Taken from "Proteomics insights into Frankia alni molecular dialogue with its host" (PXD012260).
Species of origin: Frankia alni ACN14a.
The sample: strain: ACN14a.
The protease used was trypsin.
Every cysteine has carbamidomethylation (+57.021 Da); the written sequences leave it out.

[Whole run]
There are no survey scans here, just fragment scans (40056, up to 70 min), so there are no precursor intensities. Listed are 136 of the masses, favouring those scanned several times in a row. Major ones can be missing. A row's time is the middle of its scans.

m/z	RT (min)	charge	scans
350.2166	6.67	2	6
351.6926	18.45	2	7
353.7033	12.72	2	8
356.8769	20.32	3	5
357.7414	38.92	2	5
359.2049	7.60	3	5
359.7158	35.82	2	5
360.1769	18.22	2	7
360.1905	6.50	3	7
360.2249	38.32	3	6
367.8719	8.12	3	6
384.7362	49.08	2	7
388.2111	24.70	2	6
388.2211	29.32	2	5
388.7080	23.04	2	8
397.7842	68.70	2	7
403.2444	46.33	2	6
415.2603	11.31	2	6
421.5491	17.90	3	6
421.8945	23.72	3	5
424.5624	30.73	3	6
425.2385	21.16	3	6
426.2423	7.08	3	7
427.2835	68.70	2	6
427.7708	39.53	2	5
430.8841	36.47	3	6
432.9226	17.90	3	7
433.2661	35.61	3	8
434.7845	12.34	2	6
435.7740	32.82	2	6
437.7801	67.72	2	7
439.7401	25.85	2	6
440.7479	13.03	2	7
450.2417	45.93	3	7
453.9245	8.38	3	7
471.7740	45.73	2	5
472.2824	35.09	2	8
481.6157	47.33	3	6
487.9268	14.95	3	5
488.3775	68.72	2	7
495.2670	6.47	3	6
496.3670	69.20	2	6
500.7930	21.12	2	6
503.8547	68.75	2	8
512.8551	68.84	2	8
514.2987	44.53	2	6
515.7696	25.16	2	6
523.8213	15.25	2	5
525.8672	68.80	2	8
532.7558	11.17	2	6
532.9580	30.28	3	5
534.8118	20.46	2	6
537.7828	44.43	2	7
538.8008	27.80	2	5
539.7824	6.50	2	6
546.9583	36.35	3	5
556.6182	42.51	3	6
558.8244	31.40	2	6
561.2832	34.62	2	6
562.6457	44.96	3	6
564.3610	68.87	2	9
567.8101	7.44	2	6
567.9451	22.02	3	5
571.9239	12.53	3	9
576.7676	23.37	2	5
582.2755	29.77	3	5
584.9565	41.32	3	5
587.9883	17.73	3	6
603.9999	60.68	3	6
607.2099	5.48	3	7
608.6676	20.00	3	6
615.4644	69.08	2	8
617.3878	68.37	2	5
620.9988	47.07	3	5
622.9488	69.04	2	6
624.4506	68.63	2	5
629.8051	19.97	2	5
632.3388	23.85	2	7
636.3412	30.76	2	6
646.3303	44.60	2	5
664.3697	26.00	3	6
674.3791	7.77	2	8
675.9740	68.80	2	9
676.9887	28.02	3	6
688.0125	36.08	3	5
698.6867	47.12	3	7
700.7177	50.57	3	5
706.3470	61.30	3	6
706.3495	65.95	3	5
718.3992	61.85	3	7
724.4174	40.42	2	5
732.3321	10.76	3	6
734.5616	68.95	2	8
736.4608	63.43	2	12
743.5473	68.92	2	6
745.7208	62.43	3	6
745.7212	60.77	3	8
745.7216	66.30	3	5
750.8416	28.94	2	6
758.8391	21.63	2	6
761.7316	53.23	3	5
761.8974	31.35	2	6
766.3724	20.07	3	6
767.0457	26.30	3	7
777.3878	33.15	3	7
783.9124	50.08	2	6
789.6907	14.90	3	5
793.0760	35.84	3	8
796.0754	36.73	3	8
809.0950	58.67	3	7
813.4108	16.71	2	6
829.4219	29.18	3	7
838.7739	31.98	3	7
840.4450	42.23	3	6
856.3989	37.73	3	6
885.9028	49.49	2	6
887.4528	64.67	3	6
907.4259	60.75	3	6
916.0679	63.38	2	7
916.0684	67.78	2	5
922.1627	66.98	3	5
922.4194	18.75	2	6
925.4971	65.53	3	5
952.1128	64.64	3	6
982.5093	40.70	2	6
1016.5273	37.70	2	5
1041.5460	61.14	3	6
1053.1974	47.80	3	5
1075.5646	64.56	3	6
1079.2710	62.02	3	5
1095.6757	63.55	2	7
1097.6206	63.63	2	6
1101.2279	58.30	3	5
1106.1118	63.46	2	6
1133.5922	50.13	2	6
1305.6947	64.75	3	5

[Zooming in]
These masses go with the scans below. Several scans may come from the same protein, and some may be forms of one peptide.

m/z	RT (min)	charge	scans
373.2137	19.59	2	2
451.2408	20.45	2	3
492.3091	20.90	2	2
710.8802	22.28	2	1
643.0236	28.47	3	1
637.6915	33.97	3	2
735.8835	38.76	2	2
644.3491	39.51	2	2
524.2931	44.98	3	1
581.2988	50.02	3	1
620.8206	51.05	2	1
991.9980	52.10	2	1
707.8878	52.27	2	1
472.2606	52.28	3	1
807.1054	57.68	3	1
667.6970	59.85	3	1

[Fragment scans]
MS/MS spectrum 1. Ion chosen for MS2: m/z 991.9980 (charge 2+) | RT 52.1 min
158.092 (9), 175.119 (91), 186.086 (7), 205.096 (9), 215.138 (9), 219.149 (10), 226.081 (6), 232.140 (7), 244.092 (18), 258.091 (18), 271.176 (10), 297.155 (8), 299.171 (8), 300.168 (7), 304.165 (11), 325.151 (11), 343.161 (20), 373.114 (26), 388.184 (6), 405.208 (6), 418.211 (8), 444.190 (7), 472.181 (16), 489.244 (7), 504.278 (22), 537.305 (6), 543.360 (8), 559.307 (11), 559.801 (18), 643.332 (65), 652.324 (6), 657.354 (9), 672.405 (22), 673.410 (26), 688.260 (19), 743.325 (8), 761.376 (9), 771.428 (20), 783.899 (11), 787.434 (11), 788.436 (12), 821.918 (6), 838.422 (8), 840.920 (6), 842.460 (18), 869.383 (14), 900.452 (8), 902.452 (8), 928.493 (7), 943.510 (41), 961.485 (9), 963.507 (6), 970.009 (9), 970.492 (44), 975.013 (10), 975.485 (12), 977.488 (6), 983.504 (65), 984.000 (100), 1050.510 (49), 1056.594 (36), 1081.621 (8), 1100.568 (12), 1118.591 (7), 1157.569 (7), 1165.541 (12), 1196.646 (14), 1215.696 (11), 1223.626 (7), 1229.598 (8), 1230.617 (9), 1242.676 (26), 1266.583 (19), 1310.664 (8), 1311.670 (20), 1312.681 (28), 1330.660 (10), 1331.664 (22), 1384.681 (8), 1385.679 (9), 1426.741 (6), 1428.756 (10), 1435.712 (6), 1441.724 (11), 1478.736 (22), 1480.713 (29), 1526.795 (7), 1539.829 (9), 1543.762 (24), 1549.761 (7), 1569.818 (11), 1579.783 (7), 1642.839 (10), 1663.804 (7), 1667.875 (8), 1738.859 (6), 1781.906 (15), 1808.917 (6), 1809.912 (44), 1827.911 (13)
Top candidate: FGVNAFTESLRQEVTER
Confidence: 99%
Source protein: Clavaldehyde dehydrogenase (cad, Q0RGK7)
Assigned peaks:
m/z 984.000: prec-NH3^2 iso1
m/z 175.119: y1
m/z 983.504: prec-NH3^2
m/z 504.278: y4
m/z 1100.568: y9-NH3
m/z 559.307: y9^2
m/z 304.165: b3
m/z 1330.660: y11-NH3
m/z 158.092: y1-NH3
m/z 761.376: y6
m/z 205.096: b2
m/z 1229.598: y10-NH3
m/z 900.452: y7-NH3
m/z 418.211: b4
m/z 489.244: b5
m/z 388.184: y3-NH3
m/z 405.208: y3
Likely co-fragmented peptide: AGGLVAINLRDDDELIAAR [z=2] - b3 186.086, b4 299.171, y5 543.360, y6 672.405, y7 787.434, y8 902.452, b13 1310.664

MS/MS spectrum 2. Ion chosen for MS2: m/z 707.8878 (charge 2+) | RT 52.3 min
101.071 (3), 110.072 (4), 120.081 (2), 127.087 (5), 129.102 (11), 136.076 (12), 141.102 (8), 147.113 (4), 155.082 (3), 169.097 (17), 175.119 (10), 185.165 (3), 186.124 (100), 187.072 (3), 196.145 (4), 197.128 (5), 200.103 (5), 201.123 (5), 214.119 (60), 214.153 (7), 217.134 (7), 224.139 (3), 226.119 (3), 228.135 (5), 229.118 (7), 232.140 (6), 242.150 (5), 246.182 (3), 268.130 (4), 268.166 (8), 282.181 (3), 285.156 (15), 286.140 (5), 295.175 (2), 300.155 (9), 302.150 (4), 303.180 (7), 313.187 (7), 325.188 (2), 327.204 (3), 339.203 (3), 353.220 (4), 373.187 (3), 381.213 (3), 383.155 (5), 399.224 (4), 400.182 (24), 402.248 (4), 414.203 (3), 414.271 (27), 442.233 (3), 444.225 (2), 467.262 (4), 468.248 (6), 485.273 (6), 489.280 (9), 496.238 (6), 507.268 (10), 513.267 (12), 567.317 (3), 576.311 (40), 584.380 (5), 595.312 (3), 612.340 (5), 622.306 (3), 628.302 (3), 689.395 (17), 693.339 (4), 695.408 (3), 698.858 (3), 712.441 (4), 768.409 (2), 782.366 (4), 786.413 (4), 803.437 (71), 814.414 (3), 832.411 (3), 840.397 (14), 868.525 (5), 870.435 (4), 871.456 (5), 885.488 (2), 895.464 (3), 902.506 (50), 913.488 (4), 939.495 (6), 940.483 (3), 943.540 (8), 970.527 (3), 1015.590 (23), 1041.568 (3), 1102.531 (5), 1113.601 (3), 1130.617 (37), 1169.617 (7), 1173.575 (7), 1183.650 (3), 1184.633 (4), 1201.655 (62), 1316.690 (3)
Top candidate: NVADLVNISSVAGR
Confidence: 99%
Source protein: Clavaldehyde dehydrogenase (cad, Q0RGK7)
Assigned peaks:
m/z 186.124: a2
m/z 803.437: y8
m/z 1201.655: y12
m/z 214.119: b2
m/z 902.506: y9
m/z 576.311: y6
m/z 1130.617: y11
m/z 400.182: b4
m/z 1015.590: y10
m/z 689.395: y7
m/z 285.156: b3
m/z 513.267: b5
m/z 175.119: y1
m/z 489.280: y5
m/z 300.155: internal ADL
m/z 303.180: y3
m/z 229.118: internal DL
m/z 232.140: y2
m/z 496.238: b5-NH3
m/z 485.273: a5
m/z 286.140: internal VAD
m/z 201.123: internal IS
m/z 612.340: b6
m/z 383.155: b4-NH3
m/z 228.135: internal NI
m/z 399.224: internal VADL
m/z 786.413: y8-NH3
m/z 1184.633: y12-NH3
m/z 268.130: b3-NH3
m/z 402.248: y4
m/z 595.312: b6-NH3
m/z 327.204: internal LVN
m/z 187.072: internal AD
m/z 442.233: internal DLVN
m/z 885.488: y9-NH3

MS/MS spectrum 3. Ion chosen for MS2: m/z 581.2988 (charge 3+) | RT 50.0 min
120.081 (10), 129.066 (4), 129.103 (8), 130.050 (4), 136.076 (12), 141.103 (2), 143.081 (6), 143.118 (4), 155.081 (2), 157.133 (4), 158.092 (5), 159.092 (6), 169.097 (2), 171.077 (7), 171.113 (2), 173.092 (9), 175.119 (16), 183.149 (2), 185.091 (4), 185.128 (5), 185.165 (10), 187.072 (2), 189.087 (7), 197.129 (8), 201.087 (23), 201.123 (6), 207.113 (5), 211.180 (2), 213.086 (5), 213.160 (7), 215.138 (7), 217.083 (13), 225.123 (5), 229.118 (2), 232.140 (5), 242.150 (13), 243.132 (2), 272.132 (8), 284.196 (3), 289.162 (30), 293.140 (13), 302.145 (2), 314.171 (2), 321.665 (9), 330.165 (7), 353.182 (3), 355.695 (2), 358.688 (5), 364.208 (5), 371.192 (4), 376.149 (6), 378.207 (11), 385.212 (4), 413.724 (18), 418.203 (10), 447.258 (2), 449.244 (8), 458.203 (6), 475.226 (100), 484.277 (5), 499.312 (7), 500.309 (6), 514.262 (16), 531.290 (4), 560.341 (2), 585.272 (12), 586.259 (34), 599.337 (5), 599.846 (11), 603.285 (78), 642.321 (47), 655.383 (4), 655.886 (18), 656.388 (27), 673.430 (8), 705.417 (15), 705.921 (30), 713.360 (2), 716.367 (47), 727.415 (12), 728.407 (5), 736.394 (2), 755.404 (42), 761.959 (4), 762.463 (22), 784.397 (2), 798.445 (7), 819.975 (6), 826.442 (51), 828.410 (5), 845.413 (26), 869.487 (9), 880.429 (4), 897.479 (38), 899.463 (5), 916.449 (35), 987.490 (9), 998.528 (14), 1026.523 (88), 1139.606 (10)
Top candidate: DRLEQLAAEIQGEGGR
Confidence: 99%
Source protein: Clavaldehyde dehydrogenase (cad, Q0RGK7)
Assigned peaks:
m/z 475.226: y5
m/z 1026.523: b9
m/z 603.285: y6
m/z 826.442: b7
m/z 716.367: y7
m/z 642.321: b5
m/z 755.404: b6
m/z 897.479: b8
m/z 916.449: y9
m/z 586.259: y6-NH3
m/z 289.162: y3
m/z 845.413: y8
m/z 201.087: internal AE
m/z 413.724: b7^2
m/z 514.262: b4
m/z 175.119: y1
m/z 998.528: a9
m/z 293.140: y6-H2O^2
m/z 242.150: internal QL
m/z 727.415: a6
m/z 585.272: y6-H2O
m/z 378.207: b6^2
m/z 418.203: y4
m/z 1139.606: b10
m/z 869.487: a8
m/z 321.665: b5^2
m/z 173.092: internal AE-CO
m/z 987.490: y10
m/z 272.132: b2
m/z 449.244: b8^2
m/z 798.445: a7
m/z 215.138: internal LE-CO
m/z 143.081: internal AA
m/z 458.203: y5-NH3
m/z 158.092: y1-NH3
m/z 185.128: internal LA
m/z 225.123: internal LE-H2O
m/z 232.140: y2
m/z 484.277: internal LEQL
m/z 358.688: y7^2
m/z 371.192: internal LEQ
m/z 157.133: internal LA-CO
m/z 353.182: internal LEQ-H2O
m/z 243.132: internal LE
m/z 302.145: y6^2
m/z 314.171: internal AEI
m/z 784.397: b15^2
m/z 187.072: internal GE

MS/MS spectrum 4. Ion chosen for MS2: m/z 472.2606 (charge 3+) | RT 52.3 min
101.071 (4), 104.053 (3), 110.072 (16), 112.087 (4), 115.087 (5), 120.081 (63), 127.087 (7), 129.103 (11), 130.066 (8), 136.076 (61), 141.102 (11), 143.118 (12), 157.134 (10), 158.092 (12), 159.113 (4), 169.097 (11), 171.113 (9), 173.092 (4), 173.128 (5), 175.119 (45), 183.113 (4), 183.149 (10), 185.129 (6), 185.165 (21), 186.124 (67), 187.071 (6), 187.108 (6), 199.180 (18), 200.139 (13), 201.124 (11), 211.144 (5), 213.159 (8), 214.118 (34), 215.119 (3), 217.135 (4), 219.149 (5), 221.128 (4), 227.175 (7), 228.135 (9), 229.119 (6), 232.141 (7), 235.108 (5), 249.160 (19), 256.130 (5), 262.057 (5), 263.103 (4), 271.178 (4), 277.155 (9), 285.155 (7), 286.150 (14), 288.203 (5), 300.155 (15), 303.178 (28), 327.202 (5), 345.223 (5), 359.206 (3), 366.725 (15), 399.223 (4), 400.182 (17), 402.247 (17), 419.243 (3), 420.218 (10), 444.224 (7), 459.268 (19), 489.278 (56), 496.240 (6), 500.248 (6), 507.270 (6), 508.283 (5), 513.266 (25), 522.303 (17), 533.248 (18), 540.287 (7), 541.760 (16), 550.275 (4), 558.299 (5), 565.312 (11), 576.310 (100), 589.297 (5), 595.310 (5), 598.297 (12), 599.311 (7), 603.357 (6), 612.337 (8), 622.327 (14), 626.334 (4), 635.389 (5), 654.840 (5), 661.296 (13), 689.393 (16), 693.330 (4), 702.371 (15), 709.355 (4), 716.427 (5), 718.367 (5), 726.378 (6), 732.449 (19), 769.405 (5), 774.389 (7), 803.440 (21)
Same neutral mass as scan 2, at another charge and at about the same time. Recurring here: that scan's y1, y2, y3, y4, y5, y6, y7 and y8.
Top candidate: NVADLVNISSVAGR
Confidence: 99%
Source protein: Clavaldehyde dehydrogenase (cad, Q0RGK7)
Assigned peaks:
m/z 576.310: y6
m/z 186.124: a2
m/z 489.278: y5
m/z 175.119: y1
m/z 214.118: b2
m/z 303.178: y3
m/z 513.266: b5
m/z 803.440: y8
m/z 400.182: b4
m/z 402.247: y4
m/z 689.393: y7
m/z 300.155: internal ADL
m/z 286.150: y3-NH3
m/z 158.092: y1-NH3
m/z 228.135: internal VAG
m/z 612.337: b6
m/z 232.141: y2
m/z 285.155: b3
m/z 726.378: b7
m/z 496.240: b5-NH3
m/z 558.299: y6-H2O
m/z 327.202: internal LVN
m/z 595.310: b6-NH3
m/z 399.223: internal VADL
m/z 112.087: Imm-R-NH3
m/z 709.355: b7-NH3

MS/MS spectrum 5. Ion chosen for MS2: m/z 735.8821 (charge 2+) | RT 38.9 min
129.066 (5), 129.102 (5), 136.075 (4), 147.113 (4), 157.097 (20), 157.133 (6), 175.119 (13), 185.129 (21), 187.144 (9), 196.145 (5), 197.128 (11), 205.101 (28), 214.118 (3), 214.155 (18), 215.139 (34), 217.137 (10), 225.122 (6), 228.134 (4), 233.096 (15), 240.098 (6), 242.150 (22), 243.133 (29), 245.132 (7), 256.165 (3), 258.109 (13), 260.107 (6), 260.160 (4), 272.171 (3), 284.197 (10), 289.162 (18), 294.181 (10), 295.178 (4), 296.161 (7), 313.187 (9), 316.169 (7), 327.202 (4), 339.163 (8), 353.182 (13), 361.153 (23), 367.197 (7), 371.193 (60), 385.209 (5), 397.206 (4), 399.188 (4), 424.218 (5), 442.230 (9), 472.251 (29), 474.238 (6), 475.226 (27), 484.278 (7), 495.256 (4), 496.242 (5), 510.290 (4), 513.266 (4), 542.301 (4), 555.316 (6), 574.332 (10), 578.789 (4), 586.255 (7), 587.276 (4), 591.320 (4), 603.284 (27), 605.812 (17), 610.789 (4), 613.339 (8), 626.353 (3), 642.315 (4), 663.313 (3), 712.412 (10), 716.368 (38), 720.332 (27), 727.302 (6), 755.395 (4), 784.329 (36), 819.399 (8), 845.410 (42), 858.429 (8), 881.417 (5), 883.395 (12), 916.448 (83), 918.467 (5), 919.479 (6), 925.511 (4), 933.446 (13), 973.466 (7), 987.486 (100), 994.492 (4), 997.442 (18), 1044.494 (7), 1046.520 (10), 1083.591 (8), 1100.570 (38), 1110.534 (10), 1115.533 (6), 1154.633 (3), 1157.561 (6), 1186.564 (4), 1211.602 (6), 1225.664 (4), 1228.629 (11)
Compared with scan 3, this peptide measures about 271.12 Da lighter. The peaks in common include that scan's y1, y3, y5, y6, y7, y8, y9 and y10. Moved by the same mass: that scan's b4 to 243.133 (b2 here), b5 to 371.193 (b3 here), b6 to 484.278 (b4 here), b7 to 555.316 (b5 here), b8 to 626.353 (b6 here).
Top candidate: LEQLAAEIQGEGGR
Confidence: 99%
Source protein: Clavaldehyde dehydrogenase (cad, Q0RGK7)
Assigned peaks:
m/z 987.486: y10
m/z 916.448: y9
m/z 371.193: b3
m/z 845.410: y8
m/z 716.368: y7
m/z 1100.570: y11
m/z 215.139: a2
m/z 243.133: b2
m/z 475.226: y5
m/z 603.284: y6
m/z 242.150: internal QL
m/z 185.129: internal LA
m/z 289.162: y3
m/z 214.155: internal QL-CO
m/z 605.812: y12-H2O^2
m/z 175.119: y1
m/z 258.109: internal EQ
m/z 353.182: b3-H2O
m/z 1228.629: y12
m/z 313.187: internal QLA
m/z 442.230: internal EQLA
m/z 586.255: y6-NH3
m/z 484.278: b4
m/z 157.133: internal LA-CO
m/z 240.098: internal EQ-H2O
m/z 555.316: b5
m/z 225.122: b2-H2O
m/z 1211.602: y12-NH3
m/z 385.209: internal LAAE
m/z 755.395: b7
m/z 626.353: b6
m/z 256.165: internal LAA
Likely co-fragmented peptide: MLAAGTNVVAGVNPR [z=2] - b2 245.132, y2 272.171, b3 316.169, y5 542.301, y6 613.339, y7 712.412, y11 1083.591, y12 1154.633, y13 1225.664

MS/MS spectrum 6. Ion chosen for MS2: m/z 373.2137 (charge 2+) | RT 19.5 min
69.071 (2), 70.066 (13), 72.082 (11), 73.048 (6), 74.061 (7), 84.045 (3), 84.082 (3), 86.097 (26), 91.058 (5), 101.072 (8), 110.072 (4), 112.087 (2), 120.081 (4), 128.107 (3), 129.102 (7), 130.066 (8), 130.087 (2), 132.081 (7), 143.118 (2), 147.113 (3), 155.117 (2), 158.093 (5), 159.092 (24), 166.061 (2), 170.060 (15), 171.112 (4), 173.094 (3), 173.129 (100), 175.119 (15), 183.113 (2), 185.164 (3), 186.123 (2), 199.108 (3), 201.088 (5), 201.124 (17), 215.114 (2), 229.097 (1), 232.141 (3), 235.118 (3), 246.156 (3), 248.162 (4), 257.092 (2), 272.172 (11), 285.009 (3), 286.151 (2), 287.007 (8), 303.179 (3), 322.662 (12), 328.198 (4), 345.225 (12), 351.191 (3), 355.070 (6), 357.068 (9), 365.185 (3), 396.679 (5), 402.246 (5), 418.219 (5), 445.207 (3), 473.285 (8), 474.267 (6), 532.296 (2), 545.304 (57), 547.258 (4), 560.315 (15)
Top candidate: TVAELGR
Confidence: 98%
Source protein: Clavaldehyde dehydrogenase (cad, Q0RGK7)
Assigned peaks:
m/z 173.129: a2
m/z 545.304: y5
m/z 86.097: Imm-L/I
m/z 201.124: b2
m/z 175.119: y1
m/z 345.225: y3
m/z 72.082: Imm-V
m/z 74.061: a1
m/z 474.267: y4
m/z 201.088: internal AE
m/z 158.093: y1-NH3
m/z 171.112: internal VA
m/z 328.198: y3-NH3
m/z 84.045: Imm-E-H2O
m/z 232.141: y2
m/z 215.114: y2-NH3
m/z 183.113: b2-H2O
m/z 112.087: Imm-R-NH3
m/z 143.118: internal VA-CO

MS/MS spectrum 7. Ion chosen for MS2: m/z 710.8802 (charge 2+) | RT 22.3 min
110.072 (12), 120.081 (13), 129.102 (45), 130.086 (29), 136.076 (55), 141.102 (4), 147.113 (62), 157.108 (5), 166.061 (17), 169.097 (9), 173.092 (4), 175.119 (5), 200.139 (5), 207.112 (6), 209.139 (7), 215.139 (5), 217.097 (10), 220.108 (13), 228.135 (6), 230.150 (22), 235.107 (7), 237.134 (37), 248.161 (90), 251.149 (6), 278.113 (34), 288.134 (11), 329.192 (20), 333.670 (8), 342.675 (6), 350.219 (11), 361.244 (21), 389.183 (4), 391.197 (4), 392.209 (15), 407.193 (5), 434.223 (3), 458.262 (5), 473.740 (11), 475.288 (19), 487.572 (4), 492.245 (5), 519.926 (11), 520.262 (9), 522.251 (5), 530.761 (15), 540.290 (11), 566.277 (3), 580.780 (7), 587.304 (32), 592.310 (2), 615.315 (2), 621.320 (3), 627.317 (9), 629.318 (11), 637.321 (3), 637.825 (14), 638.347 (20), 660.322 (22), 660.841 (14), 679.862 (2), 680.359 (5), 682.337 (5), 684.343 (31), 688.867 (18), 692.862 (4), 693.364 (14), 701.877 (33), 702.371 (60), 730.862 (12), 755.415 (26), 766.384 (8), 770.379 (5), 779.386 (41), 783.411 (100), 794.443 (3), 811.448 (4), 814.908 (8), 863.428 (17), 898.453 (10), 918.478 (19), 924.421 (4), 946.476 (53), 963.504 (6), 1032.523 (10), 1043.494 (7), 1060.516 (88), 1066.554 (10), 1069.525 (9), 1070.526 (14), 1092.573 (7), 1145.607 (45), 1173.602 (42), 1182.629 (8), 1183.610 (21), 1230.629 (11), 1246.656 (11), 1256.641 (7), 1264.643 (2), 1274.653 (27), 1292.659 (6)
Top candidate: RATPNSGVYNLTK
Confidence: 99%
Source protein: Clavaldehyde dehydrogenase (cad, Q0RGK7)
Assigned peaks:
m/z 783.411: b8
m/z 248.161: y2
m/z 1060.516: b10
m/z 147.113: y1
m/z 702.371: prec-NH3^2
m/z 136.076: Imm-Y
m/z 946.476: b9
m/z 129.102: y1-H2O
m/z 1145.607: a11
m/z 1173.602: b11
m/z 278.113: internal YN
m/z 701.877: prec-H2O^2
m/z 587.304: b11^2
m/z 684.343: b7
m/z 130.086: y1-NH3
m/z 1274.653: b12
m/z 755.415: a8
m/z 230.150: y2-H2O
m/z 361.244: y3
m/z 638.347: y5
m/z 329.192: b3
m/z 475.288: y4
m/z 918.478: a9
m/z 392.209: b8^2
m/z 530.761: b10^2
m/z 637.825: b12^2
m/z 473.740: b9^2
m/z 1246.656: a12
m/z 540.290: b5
m/z 629.318: b12-NH3^2
m/z 1032.523: a10
m/z 627.317: b6
m/z 333.670: b7-H2O^2
m/z 766.384: b8-NH3
m/z 1043.494: b10-NH3
m/z 1092.573: y10
m/z 1256.641: b12-H2O
m/z 342.675: b7^2
m/z 228.135: internal NL
m/z 215.139: internal LT
m/z 458.262: y4-NH3
m/z 492.245: internal YNLT
m/z 522.251: b10-NH3^2
m/z 200.139: internal NL-CO
m/z 407.193: internal SGVY
m/z 391.197: internal YNL
m/z 173.092: internal AT
m/z 794.443: y7
m/z 621.320: y5-NH3
m/z 1264.643: y12

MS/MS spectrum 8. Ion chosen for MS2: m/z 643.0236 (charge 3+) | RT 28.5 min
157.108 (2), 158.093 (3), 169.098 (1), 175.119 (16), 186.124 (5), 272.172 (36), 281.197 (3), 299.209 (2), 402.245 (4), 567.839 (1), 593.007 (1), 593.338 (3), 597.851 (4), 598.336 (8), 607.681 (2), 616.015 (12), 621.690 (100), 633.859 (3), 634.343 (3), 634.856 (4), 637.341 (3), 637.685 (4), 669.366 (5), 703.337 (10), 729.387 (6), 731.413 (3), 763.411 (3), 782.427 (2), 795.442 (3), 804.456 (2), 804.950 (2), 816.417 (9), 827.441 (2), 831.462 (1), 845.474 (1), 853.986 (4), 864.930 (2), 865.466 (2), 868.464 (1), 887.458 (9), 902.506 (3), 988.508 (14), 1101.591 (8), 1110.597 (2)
Top candidate: RVAVNEM(ox)LIRPTEQVR
Confidence: 90%
Source protein: Clavaldehyde dehydrogenase (cad, Q0RGK7)
Assigned peaks:
m/z 621.690: prec-CH4SO^3
m/z 175.119: y1
m/z 729.387: y6
m/z 669.366: b6
m/z 402.245: y3
m/z 637.341: prec-NH3^3
m/z 763.411: b13^2
m/z 158.093: y1-NH3
m/z 827.441: b14^2
m/z 157.108: y1-H2O
m/z 868.464: y7-NH3

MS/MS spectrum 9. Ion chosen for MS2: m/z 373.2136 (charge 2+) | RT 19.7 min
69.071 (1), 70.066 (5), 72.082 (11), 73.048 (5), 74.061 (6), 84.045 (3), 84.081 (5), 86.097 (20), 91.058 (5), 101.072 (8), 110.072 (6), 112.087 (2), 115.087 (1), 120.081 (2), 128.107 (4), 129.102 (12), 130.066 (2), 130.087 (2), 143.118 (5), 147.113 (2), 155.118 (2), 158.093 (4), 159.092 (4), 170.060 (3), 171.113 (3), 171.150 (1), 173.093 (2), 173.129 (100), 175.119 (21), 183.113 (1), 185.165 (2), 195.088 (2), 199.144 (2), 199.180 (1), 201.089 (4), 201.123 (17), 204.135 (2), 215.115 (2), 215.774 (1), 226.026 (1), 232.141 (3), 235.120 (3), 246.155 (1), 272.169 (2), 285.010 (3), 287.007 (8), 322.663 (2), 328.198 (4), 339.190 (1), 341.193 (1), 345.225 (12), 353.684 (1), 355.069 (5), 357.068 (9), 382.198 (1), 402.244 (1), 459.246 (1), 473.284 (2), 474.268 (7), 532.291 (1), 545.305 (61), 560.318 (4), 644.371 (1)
Same precursor as scan 6 and at about the same time. Recurring here: scan 6's b2, y1, y2, y3, y4 and y5.
Top candidate: TVAELGR
Confidence: 98%
Source protein: Clavaldehyde dehydrogenase (cad, Q0RGK7)
Assigned peaks:
m/z 173.129: a2
m/z 545.305: y5
m/z 175.119: y1
m/z 86.097: Imm-L/I
m/z 201.123: b2
m/z 345.225: y3
m/z 72.082: Imm-V
m/z 474.268: y4
m/z 74.061: a1
m/z 143.118: internal VA-CO
m/z 158.093: y1-NH3
m/z 328.198: y3-NH3
m/z 201.089: internal AE
m/z 171.113: internal VA
m/z 232.141: y2
m/z 84.045: Imm-E-H2O
m/z 215.115: y2-NH3
m/z 173.093: internal AE-CO
m/z 112.087: Imm-R-NH3
m/z 183.113: b2-H2O
m/z 644.371: y6

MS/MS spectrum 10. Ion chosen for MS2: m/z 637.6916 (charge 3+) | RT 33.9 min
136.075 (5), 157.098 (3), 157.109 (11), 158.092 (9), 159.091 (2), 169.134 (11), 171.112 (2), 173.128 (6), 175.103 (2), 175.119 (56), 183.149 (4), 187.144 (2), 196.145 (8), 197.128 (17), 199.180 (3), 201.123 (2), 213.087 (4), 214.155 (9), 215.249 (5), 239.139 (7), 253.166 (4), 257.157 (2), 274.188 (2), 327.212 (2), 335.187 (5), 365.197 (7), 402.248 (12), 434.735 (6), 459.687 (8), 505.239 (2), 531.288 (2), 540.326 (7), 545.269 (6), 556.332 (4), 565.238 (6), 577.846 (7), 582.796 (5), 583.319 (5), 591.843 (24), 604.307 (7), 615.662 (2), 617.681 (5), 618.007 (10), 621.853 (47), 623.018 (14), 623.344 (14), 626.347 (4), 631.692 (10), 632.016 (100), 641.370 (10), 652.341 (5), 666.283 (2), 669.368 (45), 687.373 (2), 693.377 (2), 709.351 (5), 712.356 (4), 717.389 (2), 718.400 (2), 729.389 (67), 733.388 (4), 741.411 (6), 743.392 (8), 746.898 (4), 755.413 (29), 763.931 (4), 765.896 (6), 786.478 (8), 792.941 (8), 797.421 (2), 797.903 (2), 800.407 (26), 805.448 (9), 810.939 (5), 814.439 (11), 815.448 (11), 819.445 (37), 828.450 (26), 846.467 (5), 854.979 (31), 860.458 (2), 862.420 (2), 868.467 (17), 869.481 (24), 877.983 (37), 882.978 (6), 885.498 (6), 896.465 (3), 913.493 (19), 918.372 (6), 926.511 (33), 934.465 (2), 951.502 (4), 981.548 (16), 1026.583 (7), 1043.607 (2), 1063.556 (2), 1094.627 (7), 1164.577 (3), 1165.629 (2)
Relative to scan 8, the neutral mass is about 16.00 Da lighter. The peaks in common include scan 8's b6, y1, y3 and y6. Shifted by that mass, divided by the ion's charge: that scan's b13^2 to 755.413, b14^2 to 819.445.
Top candidate: RVAVNEMLIRPTEQVR
Confidence: 99%
Source protein: Clavaldehyde dehydrogenase (cad, Q0RGK7)
Assigned peaks:
m/z 632.016: prec-NH3^3
m/z 729.389: y6
m/z 175.119: y1
m/z 621.853: y10^2
m/z 669.368: b6
m/z 877.983: y15^2
m/z 819.445: b14^2
m/z 755.413: b13^2
m/z 828.450: y14^2
m/z 800.407: b7
m/z 591.843: b10^2
m/z 913.493: b8
m/z 868.467: y7-NH3
m/z 981.548: y8-NH3
m/z 402.248: y3
m/z 157.109: y1-H2O
m/z 641.370: a6
m/z 631.692: prec-H2O^3
m/z 158.092: y1-NH3
m/z 743.392: y12^2
m/z 1094.627: y9-NH3
m/z 1026.583: b9
m/z 540.326: b5
m/z 365.197: y6^2
m/z 434.735: y7-NH3^2
m/z 885.498: y7
m/z 652.341: b6-NH3
m/z 810.939: b14-NH3^2
m/z 335.187: b6^2
m/z 746.898: b13-NH3^2
m/z 712.356: y6-NH3
m/z 556.332: y9^2
m/z 896.465: b8-NH3
m/z 327.212: b3
m/z 531.288: y4
m/z 274.188: y2
m/z 860.458: b15-NH3^2
m/z 171.112: internal VA

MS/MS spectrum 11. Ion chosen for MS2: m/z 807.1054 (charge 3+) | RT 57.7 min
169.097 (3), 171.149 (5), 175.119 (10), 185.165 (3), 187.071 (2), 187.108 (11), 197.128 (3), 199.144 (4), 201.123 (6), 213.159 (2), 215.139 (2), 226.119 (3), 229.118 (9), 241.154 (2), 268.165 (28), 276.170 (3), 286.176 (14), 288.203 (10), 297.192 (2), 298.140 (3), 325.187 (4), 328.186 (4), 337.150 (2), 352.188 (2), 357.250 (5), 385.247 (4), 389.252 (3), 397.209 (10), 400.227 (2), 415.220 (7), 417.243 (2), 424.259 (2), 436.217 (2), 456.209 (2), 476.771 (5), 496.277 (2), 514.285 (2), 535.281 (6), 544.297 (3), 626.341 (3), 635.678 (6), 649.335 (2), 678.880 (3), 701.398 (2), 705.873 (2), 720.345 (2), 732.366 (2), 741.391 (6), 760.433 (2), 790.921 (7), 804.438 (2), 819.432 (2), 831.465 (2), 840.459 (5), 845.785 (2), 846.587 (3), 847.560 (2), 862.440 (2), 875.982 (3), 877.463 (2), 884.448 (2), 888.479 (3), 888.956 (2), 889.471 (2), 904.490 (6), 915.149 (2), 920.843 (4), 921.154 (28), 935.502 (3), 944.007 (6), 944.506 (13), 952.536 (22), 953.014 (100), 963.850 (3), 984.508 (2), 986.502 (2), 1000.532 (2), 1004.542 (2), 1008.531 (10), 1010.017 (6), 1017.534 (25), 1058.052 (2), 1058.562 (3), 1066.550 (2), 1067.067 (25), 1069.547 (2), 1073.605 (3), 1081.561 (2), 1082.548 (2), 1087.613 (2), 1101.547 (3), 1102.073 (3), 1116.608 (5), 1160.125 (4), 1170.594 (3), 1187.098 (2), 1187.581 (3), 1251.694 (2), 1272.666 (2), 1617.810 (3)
Top candidate: VSVVEPGAVVTELADHLREEIR as its M+1 isotope
Confidence: 99%
Source protein: Clavaldehyde dehydrogenase (cad, Q0RGK7)
Assigned peaks:
m/z 953.014: y17^2
m/z 268.165: b3-H2O
m/z 1017.534: y18^2
m/z 1067.067: y19^2
m/z 952.536: y7
m/z 286.176: b3
m/z 944.506: y17-NH3^2
m/z 187.108: b2
m/z 1008.531: y18-H2O^2
m/z 288.203: y2
m/z 175.119: y1
m/z 229.118: internal VE
m/z 415.220: internal SVVE
m/z 790.921: y13^2
m/z 741.391: y12^2
m/z 904.490: y16^2
m/z 944.007: y17-H2O^2
m/z 201.123: internal VT
m/z 840.459: y14^2
m/z 1116.608: y20^2
m/z 171.149: internal VV-CO
m/z 357.250: a4
m/z 476.771: y7^2
m/z 199.144: internal VV
m/z 1160.125: y21^2
m/z 385.247: b4
m/z 325.187: internal PGAV
m/z 328.186: internal VVE
m/z 935.502: y7-NH3
m/z 226.119: internal PGA
m/z 169.097: b2-H2O
m/z 875.982: y15^2
m/z 1058.562: y19-NH3^2
m/z 626.341: y10^2
m/z 831.465: y14-H2O^2
m/z 496.277: b5-H2O
m/z 424.259: internal PGAVV
m/z 417.243: y3
m/z 1058.052: y19-H2O^2
m/z 514.285: b5
m/z 187.071: internal AD
m/z 1251.694: y10

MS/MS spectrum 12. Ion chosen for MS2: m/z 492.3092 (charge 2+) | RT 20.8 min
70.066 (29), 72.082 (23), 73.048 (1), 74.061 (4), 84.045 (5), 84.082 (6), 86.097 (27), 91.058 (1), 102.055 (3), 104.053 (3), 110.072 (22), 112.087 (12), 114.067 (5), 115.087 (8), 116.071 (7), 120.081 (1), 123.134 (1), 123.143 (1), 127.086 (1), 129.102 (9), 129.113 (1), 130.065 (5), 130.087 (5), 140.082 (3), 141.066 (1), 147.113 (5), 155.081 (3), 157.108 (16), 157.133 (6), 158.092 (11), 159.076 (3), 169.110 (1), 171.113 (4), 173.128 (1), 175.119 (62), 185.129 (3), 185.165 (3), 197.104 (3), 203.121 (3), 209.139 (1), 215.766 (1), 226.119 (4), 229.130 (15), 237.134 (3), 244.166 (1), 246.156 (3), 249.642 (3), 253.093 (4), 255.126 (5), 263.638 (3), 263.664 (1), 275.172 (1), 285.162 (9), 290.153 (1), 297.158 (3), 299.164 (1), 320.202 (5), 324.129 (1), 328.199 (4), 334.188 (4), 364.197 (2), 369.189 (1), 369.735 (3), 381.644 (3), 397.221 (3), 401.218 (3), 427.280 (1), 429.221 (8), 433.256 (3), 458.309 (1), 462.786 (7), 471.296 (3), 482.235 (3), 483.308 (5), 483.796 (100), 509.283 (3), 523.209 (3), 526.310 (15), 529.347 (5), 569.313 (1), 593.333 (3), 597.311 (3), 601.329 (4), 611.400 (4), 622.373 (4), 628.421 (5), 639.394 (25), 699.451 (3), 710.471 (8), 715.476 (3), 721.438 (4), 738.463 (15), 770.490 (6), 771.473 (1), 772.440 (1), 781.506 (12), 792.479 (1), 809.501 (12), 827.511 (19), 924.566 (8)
Top candidate: RGAAVALVAR
Confidence: 99%
Source protein: Clavaldehyde dehydrogenase (cad, Q0RGK7)
Assigned peaks:
m/z 483.796: prec-NH3^2
m/z 175.119: y1
m/z 86.097: Imm-L/I
m/z 639.394: b7
m/z 72.082: Imm-V
m/z 827.511: y9
m/z 157.108: y1-H2O
m/z 229.130: y2-NH3
m/z 738.463: b8
m/z 526.310: b6
m/z 809.501: b9
m/z 781.506: a9
m/z 112.087: Imm-R-NH3
m/z 158.092: y1-NH3
m/z 710.471: a8
m/z 157.133: internal AL-CO
m/z 770.490: y8
m/z 529.347: y5
m/z 483.308: prec-H2O^2
m/z 628.421: y6
m/z 320.202: b7^2
m/z 328.199: y3-NH3
m/z 622.373: b7-NH3
m/z 721.438: b8-NH3
m/z 171.113: internal AV
m/z 611.400: a7
m/z 699.451: y7
m/z 197.104: b2-NH3
m/z 369.735: b8^2
m/z 185.129: internal AL
m/z 246.156: y2
m/z 509.283: b6-NH3
m/z 458.309: y4
m/z 792.479: b9-NH3
m/z 129.113: a1

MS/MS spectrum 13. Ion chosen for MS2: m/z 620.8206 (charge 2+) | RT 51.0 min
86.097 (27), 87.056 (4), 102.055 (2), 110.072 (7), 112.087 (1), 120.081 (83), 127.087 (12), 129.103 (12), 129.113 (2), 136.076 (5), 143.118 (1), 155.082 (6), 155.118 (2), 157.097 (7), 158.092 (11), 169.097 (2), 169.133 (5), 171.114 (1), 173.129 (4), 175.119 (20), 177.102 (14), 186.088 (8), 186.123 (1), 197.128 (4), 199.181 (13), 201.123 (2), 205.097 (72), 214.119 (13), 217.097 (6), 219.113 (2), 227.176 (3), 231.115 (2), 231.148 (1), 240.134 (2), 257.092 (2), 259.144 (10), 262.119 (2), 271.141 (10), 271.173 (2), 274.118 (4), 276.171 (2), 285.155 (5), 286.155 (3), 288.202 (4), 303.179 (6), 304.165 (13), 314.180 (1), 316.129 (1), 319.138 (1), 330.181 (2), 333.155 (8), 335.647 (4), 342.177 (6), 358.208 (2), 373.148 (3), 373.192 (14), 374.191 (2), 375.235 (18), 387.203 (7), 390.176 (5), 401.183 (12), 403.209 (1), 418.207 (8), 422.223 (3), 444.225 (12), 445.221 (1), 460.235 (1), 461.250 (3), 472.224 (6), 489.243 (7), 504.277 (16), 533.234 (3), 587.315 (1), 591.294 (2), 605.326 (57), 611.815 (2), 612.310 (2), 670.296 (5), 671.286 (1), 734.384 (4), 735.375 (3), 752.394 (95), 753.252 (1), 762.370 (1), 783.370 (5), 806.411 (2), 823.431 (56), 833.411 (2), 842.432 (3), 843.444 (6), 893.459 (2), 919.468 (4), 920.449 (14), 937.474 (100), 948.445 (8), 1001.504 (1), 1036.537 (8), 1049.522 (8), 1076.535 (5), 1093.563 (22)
Compared with scan 1, the neutral mass is about 742.35 Da lighter. The peaks in common include that scan's b2, b3, b4, b5 and y1.
Top candidate: FGVNAFTESLR
Confidence: 99%
Source protein: Clavaldehyde dehydrogenase (cad, Q0RGK7)
Assigned peaks:
m/z 937.474: y8
m/z 752.394: y6
m/z 120.081: Imm-F
m/z 205.097: b2
m/z 605.326: y5
m/z 823.431: y7
m/z 86.097: Imm-L/I
m/z 1093.563: y10
m/z 175.119: y1
m/z 375.235: y3
m/z 504.277: y4
m/z 920.449: y8-NH3
m/z 177.102: a2
m/z 214.119: internal VN
m/z 304.165: b3
m/z 401.183: b4-NH3
m/z 129.103: internal GV-CO
m/z 158.092: y1-NH3
m/z 271.141: internal GVN
m/z 186.088: internal NA
m/z 418.207: b4
m/z 1036.537: y9
m/z 333.155: internal NAF
m/z 489.243: b5
m/z 157.097: internal GV
m/z 342.177: internal GVNA
m/z 472.224: b5-NH3
m/z 1076.535: y10-NH3
m/z 285.155: internal VNA
m/z 734.384: y6-H2O
m/z 288.202: y2
m/z 173.129: internal SL-CO
m/z 87.056: Imm-N
m/z 919.468: y8-H2O
m/z 461.250: a5
m/z 286.155: b3-H2O
m/z 276.171: a3
m/z 201.123: internal SL
m/z 358.208: y3-NH3
m/z 271.173: y2-NH3
m/z 102.055: Imm-E
m/z 806.411: y7-NH3
m/z 612.310: prec-NH3^2
m/z 611.815: prec-H2O^2
m/z 219.113: internal AF
m/z 129.113: Imm-R
m/z 460.235: y8-H2O^2
m/z 587.315: y5-H2O
m/z 112.087: Imm-R-NH3
m/z 186.123: internal VN-CO
m/z 403.209: y7-H2O^2

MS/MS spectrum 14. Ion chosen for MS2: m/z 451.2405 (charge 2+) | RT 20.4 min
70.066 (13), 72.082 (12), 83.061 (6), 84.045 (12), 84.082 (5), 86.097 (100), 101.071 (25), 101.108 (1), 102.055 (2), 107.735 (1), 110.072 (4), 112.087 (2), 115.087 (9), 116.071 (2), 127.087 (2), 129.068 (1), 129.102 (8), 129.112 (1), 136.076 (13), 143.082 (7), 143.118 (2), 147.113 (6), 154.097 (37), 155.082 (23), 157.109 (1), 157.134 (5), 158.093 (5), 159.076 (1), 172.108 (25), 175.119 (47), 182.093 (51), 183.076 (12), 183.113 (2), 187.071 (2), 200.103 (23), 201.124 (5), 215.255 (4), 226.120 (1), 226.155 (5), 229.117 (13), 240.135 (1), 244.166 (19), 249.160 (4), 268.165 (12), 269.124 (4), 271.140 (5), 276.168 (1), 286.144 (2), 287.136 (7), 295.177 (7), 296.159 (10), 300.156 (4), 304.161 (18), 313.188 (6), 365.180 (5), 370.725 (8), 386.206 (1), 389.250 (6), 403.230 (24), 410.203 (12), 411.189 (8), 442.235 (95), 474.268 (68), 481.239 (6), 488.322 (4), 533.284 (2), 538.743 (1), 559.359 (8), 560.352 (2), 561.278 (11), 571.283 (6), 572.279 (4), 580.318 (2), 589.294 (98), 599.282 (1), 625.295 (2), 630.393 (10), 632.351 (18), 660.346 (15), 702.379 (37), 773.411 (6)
Top candidate: QAIDAVER
Confidence: 99%
Source protein: Clavaldehyde dehydrogenase (cad, Q0RGK7)
Assigned peaks:
m/z 86.097: Imm-L/I
m/z 589.294: y5
m/z 442.235: prec-H2O^2
m/z 474.268: y4
m/z 182.093: b2-H2O
m/z 175.119: y1
m/z 702.379: y6
m/z 172.108: a2
m/z 101.071: a1
m/z 403.230: y3
m/z 200.103: b2
m/z 304.161: y2
m/z 229.117: internal ID
m/z 72.082: Imm-V
m/z 410.203: b4-H2O
m/z 84.045: Imm-E-H2O
m/z 183.076: b2-NH3
m/z 296.159: b3-NH3
m/z 411.189: b4-NH3
m/z 295.177: b3-H2O
m/z 287.136: y2-NH3
m/z 313.188: b3
m/z 481.239: b5-H2O
m/z 571.283: y5-H2O
m/z 773.411: y7
m/z 201.124: internal ID-CO
m/z 158.093: y1-NH3
m/z 300.156: internal AID
m/z 112.087: Imm-R-NH3
m/z 187.071: internal DA
m/z 102.055: Imm-E
m/z 286.144: y5-H2O^2
m/z 386.206: y3-NH3
m/z 129.112: Imm-R
m/z 157.109: y1-H2O
m/z 159.076: internal DA-CO

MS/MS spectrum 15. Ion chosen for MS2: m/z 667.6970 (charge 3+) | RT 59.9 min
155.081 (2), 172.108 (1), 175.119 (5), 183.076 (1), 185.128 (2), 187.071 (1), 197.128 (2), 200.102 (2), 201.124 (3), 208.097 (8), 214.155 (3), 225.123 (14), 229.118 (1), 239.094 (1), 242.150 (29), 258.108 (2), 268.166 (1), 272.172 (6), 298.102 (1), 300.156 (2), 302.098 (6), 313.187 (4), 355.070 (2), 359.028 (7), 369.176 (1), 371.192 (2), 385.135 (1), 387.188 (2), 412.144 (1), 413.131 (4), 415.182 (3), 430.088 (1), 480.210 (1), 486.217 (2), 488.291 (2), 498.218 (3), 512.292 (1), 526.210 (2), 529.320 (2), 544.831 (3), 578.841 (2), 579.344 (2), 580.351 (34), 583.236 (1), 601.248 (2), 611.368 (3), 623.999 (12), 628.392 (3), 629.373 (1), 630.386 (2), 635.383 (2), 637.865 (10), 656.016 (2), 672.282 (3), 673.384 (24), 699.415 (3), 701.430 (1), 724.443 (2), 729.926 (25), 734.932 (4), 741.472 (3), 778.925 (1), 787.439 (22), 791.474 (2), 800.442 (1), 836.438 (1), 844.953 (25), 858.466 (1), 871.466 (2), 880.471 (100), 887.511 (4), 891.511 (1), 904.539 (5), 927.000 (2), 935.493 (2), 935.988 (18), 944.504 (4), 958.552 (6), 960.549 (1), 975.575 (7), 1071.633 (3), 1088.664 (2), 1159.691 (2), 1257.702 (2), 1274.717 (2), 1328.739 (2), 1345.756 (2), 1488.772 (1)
Top candidate: LQADDIADAIAYIVTRPR
Confidence: 99%
Source protein: Clavaldehyde dehydrogenase (cad, Q0RGK7)
Assigned peaks:
m/z 880.471: y16^2
m/z 580.351: y10^2
m/z 242.150: b2
m/z 729.926: y13^2
m/z 844.953: y15^2
m/z 673.384: y12^2
m/z 787.439: y14^2
m/z 935.988: y17-NH3^2
m/z 225.123: b2-NH3
m/z 637.865: y11^2
m/z 975.575: y8
m/z 302.098: internal ADD
m/z 272.172: y2
m/z 958.552: y8-NH3
m/z 175.119: y1
m/z 904.539: y7
m/z 313.187: b3
m/z 944.504: y17^2
m/z 887.511: y7-NH3
m/z 544.831: y9^2
m/z 628.392: y5
m/z 611.368: y5-NH3
m/z 415.182: internal ADDI
m/z 741.472: y6
m/z 214.155: a2
m/z 201.124: internal VT
m/z 1071.633: y9-NH3
m/z 488.291: y8^2
m/z 871.466: y16-H2O^2
m/z 1257.702: y11-NH3
m/z 526.210: b5-NH3
m/z 724.443: y6-NH3
m/z 1328.739: y12-NH3
m/z 185.128: internal IA
m/z 529.320: y4
m/z 371.192: internal IADA
m/z 300.156: internal DIA
m/z 1088.664: y9
m/z 935.493: y17-H2O^2
m/z 1345.756: y12
m/z 1274.717: y11
m/z 200.102: internal QA
m/z 258.108: internal ADA
m/z 1159.691: y10
m/z 836.438: y15-NH3^2
m/z 187.071: internal AD
m/z 512.292: y4-NH3
m/z 229.118: internal DI
m/z 172.108: internal QA-CO
m/z 778.925: y14-NH3^2

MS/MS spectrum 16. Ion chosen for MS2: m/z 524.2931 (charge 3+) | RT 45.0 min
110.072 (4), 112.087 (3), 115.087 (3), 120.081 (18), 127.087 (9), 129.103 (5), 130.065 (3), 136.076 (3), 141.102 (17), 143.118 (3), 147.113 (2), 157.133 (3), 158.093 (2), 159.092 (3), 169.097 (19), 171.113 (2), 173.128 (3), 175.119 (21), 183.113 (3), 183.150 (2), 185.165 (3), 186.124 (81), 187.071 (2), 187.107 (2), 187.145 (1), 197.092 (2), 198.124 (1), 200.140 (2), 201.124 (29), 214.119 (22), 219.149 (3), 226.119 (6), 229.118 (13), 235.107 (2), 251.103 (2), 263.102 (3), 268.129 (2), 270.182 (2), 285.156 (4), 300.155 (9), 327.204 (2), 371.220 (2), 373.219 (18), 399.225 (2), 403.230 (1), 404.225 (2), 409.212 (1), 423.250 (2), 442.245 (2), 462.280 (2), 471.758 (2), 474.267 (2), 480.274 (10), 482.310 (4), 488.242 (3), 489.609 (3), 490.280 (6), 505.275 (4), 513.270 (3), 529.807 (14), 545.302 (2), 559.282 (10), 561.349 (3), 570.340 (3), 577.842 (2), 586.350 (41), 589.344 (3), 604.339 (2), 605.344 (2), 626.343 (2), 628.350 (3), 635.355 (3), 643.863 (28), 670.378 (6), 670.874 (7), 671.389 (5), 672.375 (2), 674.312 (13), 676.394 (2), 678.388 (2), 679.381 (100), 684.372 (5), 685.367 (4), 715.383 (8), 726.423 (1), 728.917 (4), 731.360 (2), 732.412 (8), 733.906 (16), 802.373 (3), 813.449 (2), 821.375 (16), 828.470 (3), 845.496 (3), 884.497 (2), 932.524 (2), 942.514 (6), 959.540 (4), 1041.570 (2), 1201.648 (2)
Relative to scan 2, the neutral mass is about 156.10 Da heavier. Recurring here: scan 2's b2, b3, b5 and y1. Shifted by that mass: scan 2's y6 to 732.412 (y7 here), y7 to 845.496 (y8 here), y8 to 959.540 (y9 here).
Top candidate: NVADLVNISSVAGRR
Confidence: 99%
Source protein: Clavaldehyde dehydrogenase (cad, Q0RGK7)
Assigned peaks:
m/z 679.381: y13^2
m/z 186.124: a2
m/z 586.350: y11^2
m/z 201.124: internal IS
m/z 643.863: y12^2
m/z 214.119: b2
m/z 175.119: y1
m/z 169.097: internal SV-H2O
m/z 529.807: y10^2
m/z 229.118: internal DL
m/z 480.274: y9^2
m/z 300.155: internal ADL
m/z 715.383: y7-NH3
m/z 732.412: y7
m/z 670.874: y13-NH3^2
m/z 942.514: y9-NH3
m/z 670.378: y13-H2O^2
m/z 959.540: y9
m/z 728.917: y14^2
m/z 285.156: b3
m/z 845.496: y8
m/z 173.128: internal IS-CO
m/z 112.087: Imm-R-NH3
m/z 513.270: b5
m/z 183.113: internal IS-H2O
m/z 143.118: internal VA-CO
m/z 635.355: y12-NH3^2
m/z 628.350: y6-NH3
m/z 828.470: y8-NH3
m/z 399.225: internal VADL
m/z 171.113: internal VA
m/z 423.250: y8^2
m/z 327.204: internal LVN
m/z 268.129: b3-NH3
m/z 187.107: internal SV
m/z 471.758: y9-NH3^2
m/z 187.071: internal AD
m/z 158.093: y1-NH3
m/z 197.092: b2-NH3
m/z 577.842: y11-NH3^2

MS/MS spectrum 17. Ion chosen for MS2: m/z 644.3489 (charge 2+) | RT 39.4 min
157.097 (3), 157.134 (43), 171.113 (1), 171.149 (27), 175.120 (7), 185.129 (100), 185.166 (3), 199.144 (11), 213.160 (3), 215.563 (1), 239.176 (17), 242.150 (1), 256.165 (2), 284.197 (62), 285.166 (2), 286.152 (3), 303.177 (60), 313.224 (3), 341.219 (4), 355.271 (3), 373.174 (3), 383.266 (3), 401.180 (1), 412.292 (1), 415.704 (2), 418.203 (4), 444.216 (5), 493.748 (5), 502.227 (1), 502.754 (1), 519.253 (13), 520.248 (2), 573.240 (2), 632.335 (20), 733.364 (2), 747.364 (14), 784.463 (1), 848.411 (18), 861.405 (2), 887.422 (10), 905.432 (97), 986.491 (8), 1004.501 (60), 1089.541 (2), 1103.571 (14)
Top candidate: ALVVGTDITDQR
Confidence: 99%
Source protein: Clavaldehyde dehydrogenase (cad, Q0RGK7)
Assigned peaks:
m/z 185.129: b2
m/z 905.432: y8
m/z 284.197: b3
m/z 1004.501: y9
m/z 303.177: y2
m/z 157.134: a2
m/z 171.149: internal VV-CO
m/z 632.335: y5
m/z 848.411: y7
m/z 747.364: y6
m/z 1103.571: y10
m/z 519.253: y4
m/z 199.144: internal VV
m/z 887.422: y8-H2O
m/z 986.491: y9-H2O
m/z 175.120: y1
m/z 444.216: y8-H2O^2
m/z 493.748: y9-H2O^2
m/z 418.203: y3
m/z 286.152: y2-NH3
m/z 355.271: a4
m/z 373.174: internal VGTD
m/z 213.160: internal LV
m/z 185.166: internal LV-CO
m/z 157.097: internal VG
m/z 383.266: b4
m/z 415.704: y7-H2O^2
m/z 256.165: internal VVG
m/z 285.166: y2-H2O
m/z 401.180: y3-NH3
m/z 502.227: y4-NH3
m/z 502.754: y9^2

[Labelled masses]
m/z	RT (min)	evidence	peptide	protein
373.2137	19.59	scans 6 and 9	TVAELGR	cad
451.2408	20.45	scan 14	QAIDAVER	cad
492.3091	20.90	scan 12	RGAAVALVAR	cad
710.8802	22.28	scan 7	RATPNSGVYNLTK	cad
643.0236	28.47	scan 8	RVAVNEM(ox)LIRPTEQVR	cad
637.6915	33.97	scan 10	RVAVNEMLIRPTEQVR	cad
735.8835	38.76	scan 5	LEQLAAEIQGEGGR	cad
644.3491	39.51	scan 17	ALVVGTDITDQR	cad
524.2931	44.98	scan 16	NVADLVNISSVAGRR	cad
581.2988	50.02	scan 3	DRLEQLAAEIQGEGGR	cad
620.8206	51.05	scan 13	FGVNAFTESLR	cad
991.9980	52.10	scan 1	FGVNAFTESLRQEVTER	cad
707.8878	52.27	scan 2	NVADLVNISSVAGR	cad
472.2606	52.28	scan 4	NVADLVNISSVAGR	cad
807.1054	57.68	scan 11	VSVVEPGAVVTELADHLREEIR as its M+1 isotope	cad
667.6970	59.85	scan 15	LQADDIADAIAYIVTRPR	cad

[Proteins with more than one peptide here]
- Scans 1, 2, 3, 4, 5, 6, 7, 8, 9, 10, 11, 12, 13, 14, 15, 16 and 17: 14 peptides of Clavaldehyde dehydrogenase (cad, Q0RGK7). These scans cover residues 26-35, 38-80, 136-179, 183-204 and 217-250 of its 250 residues.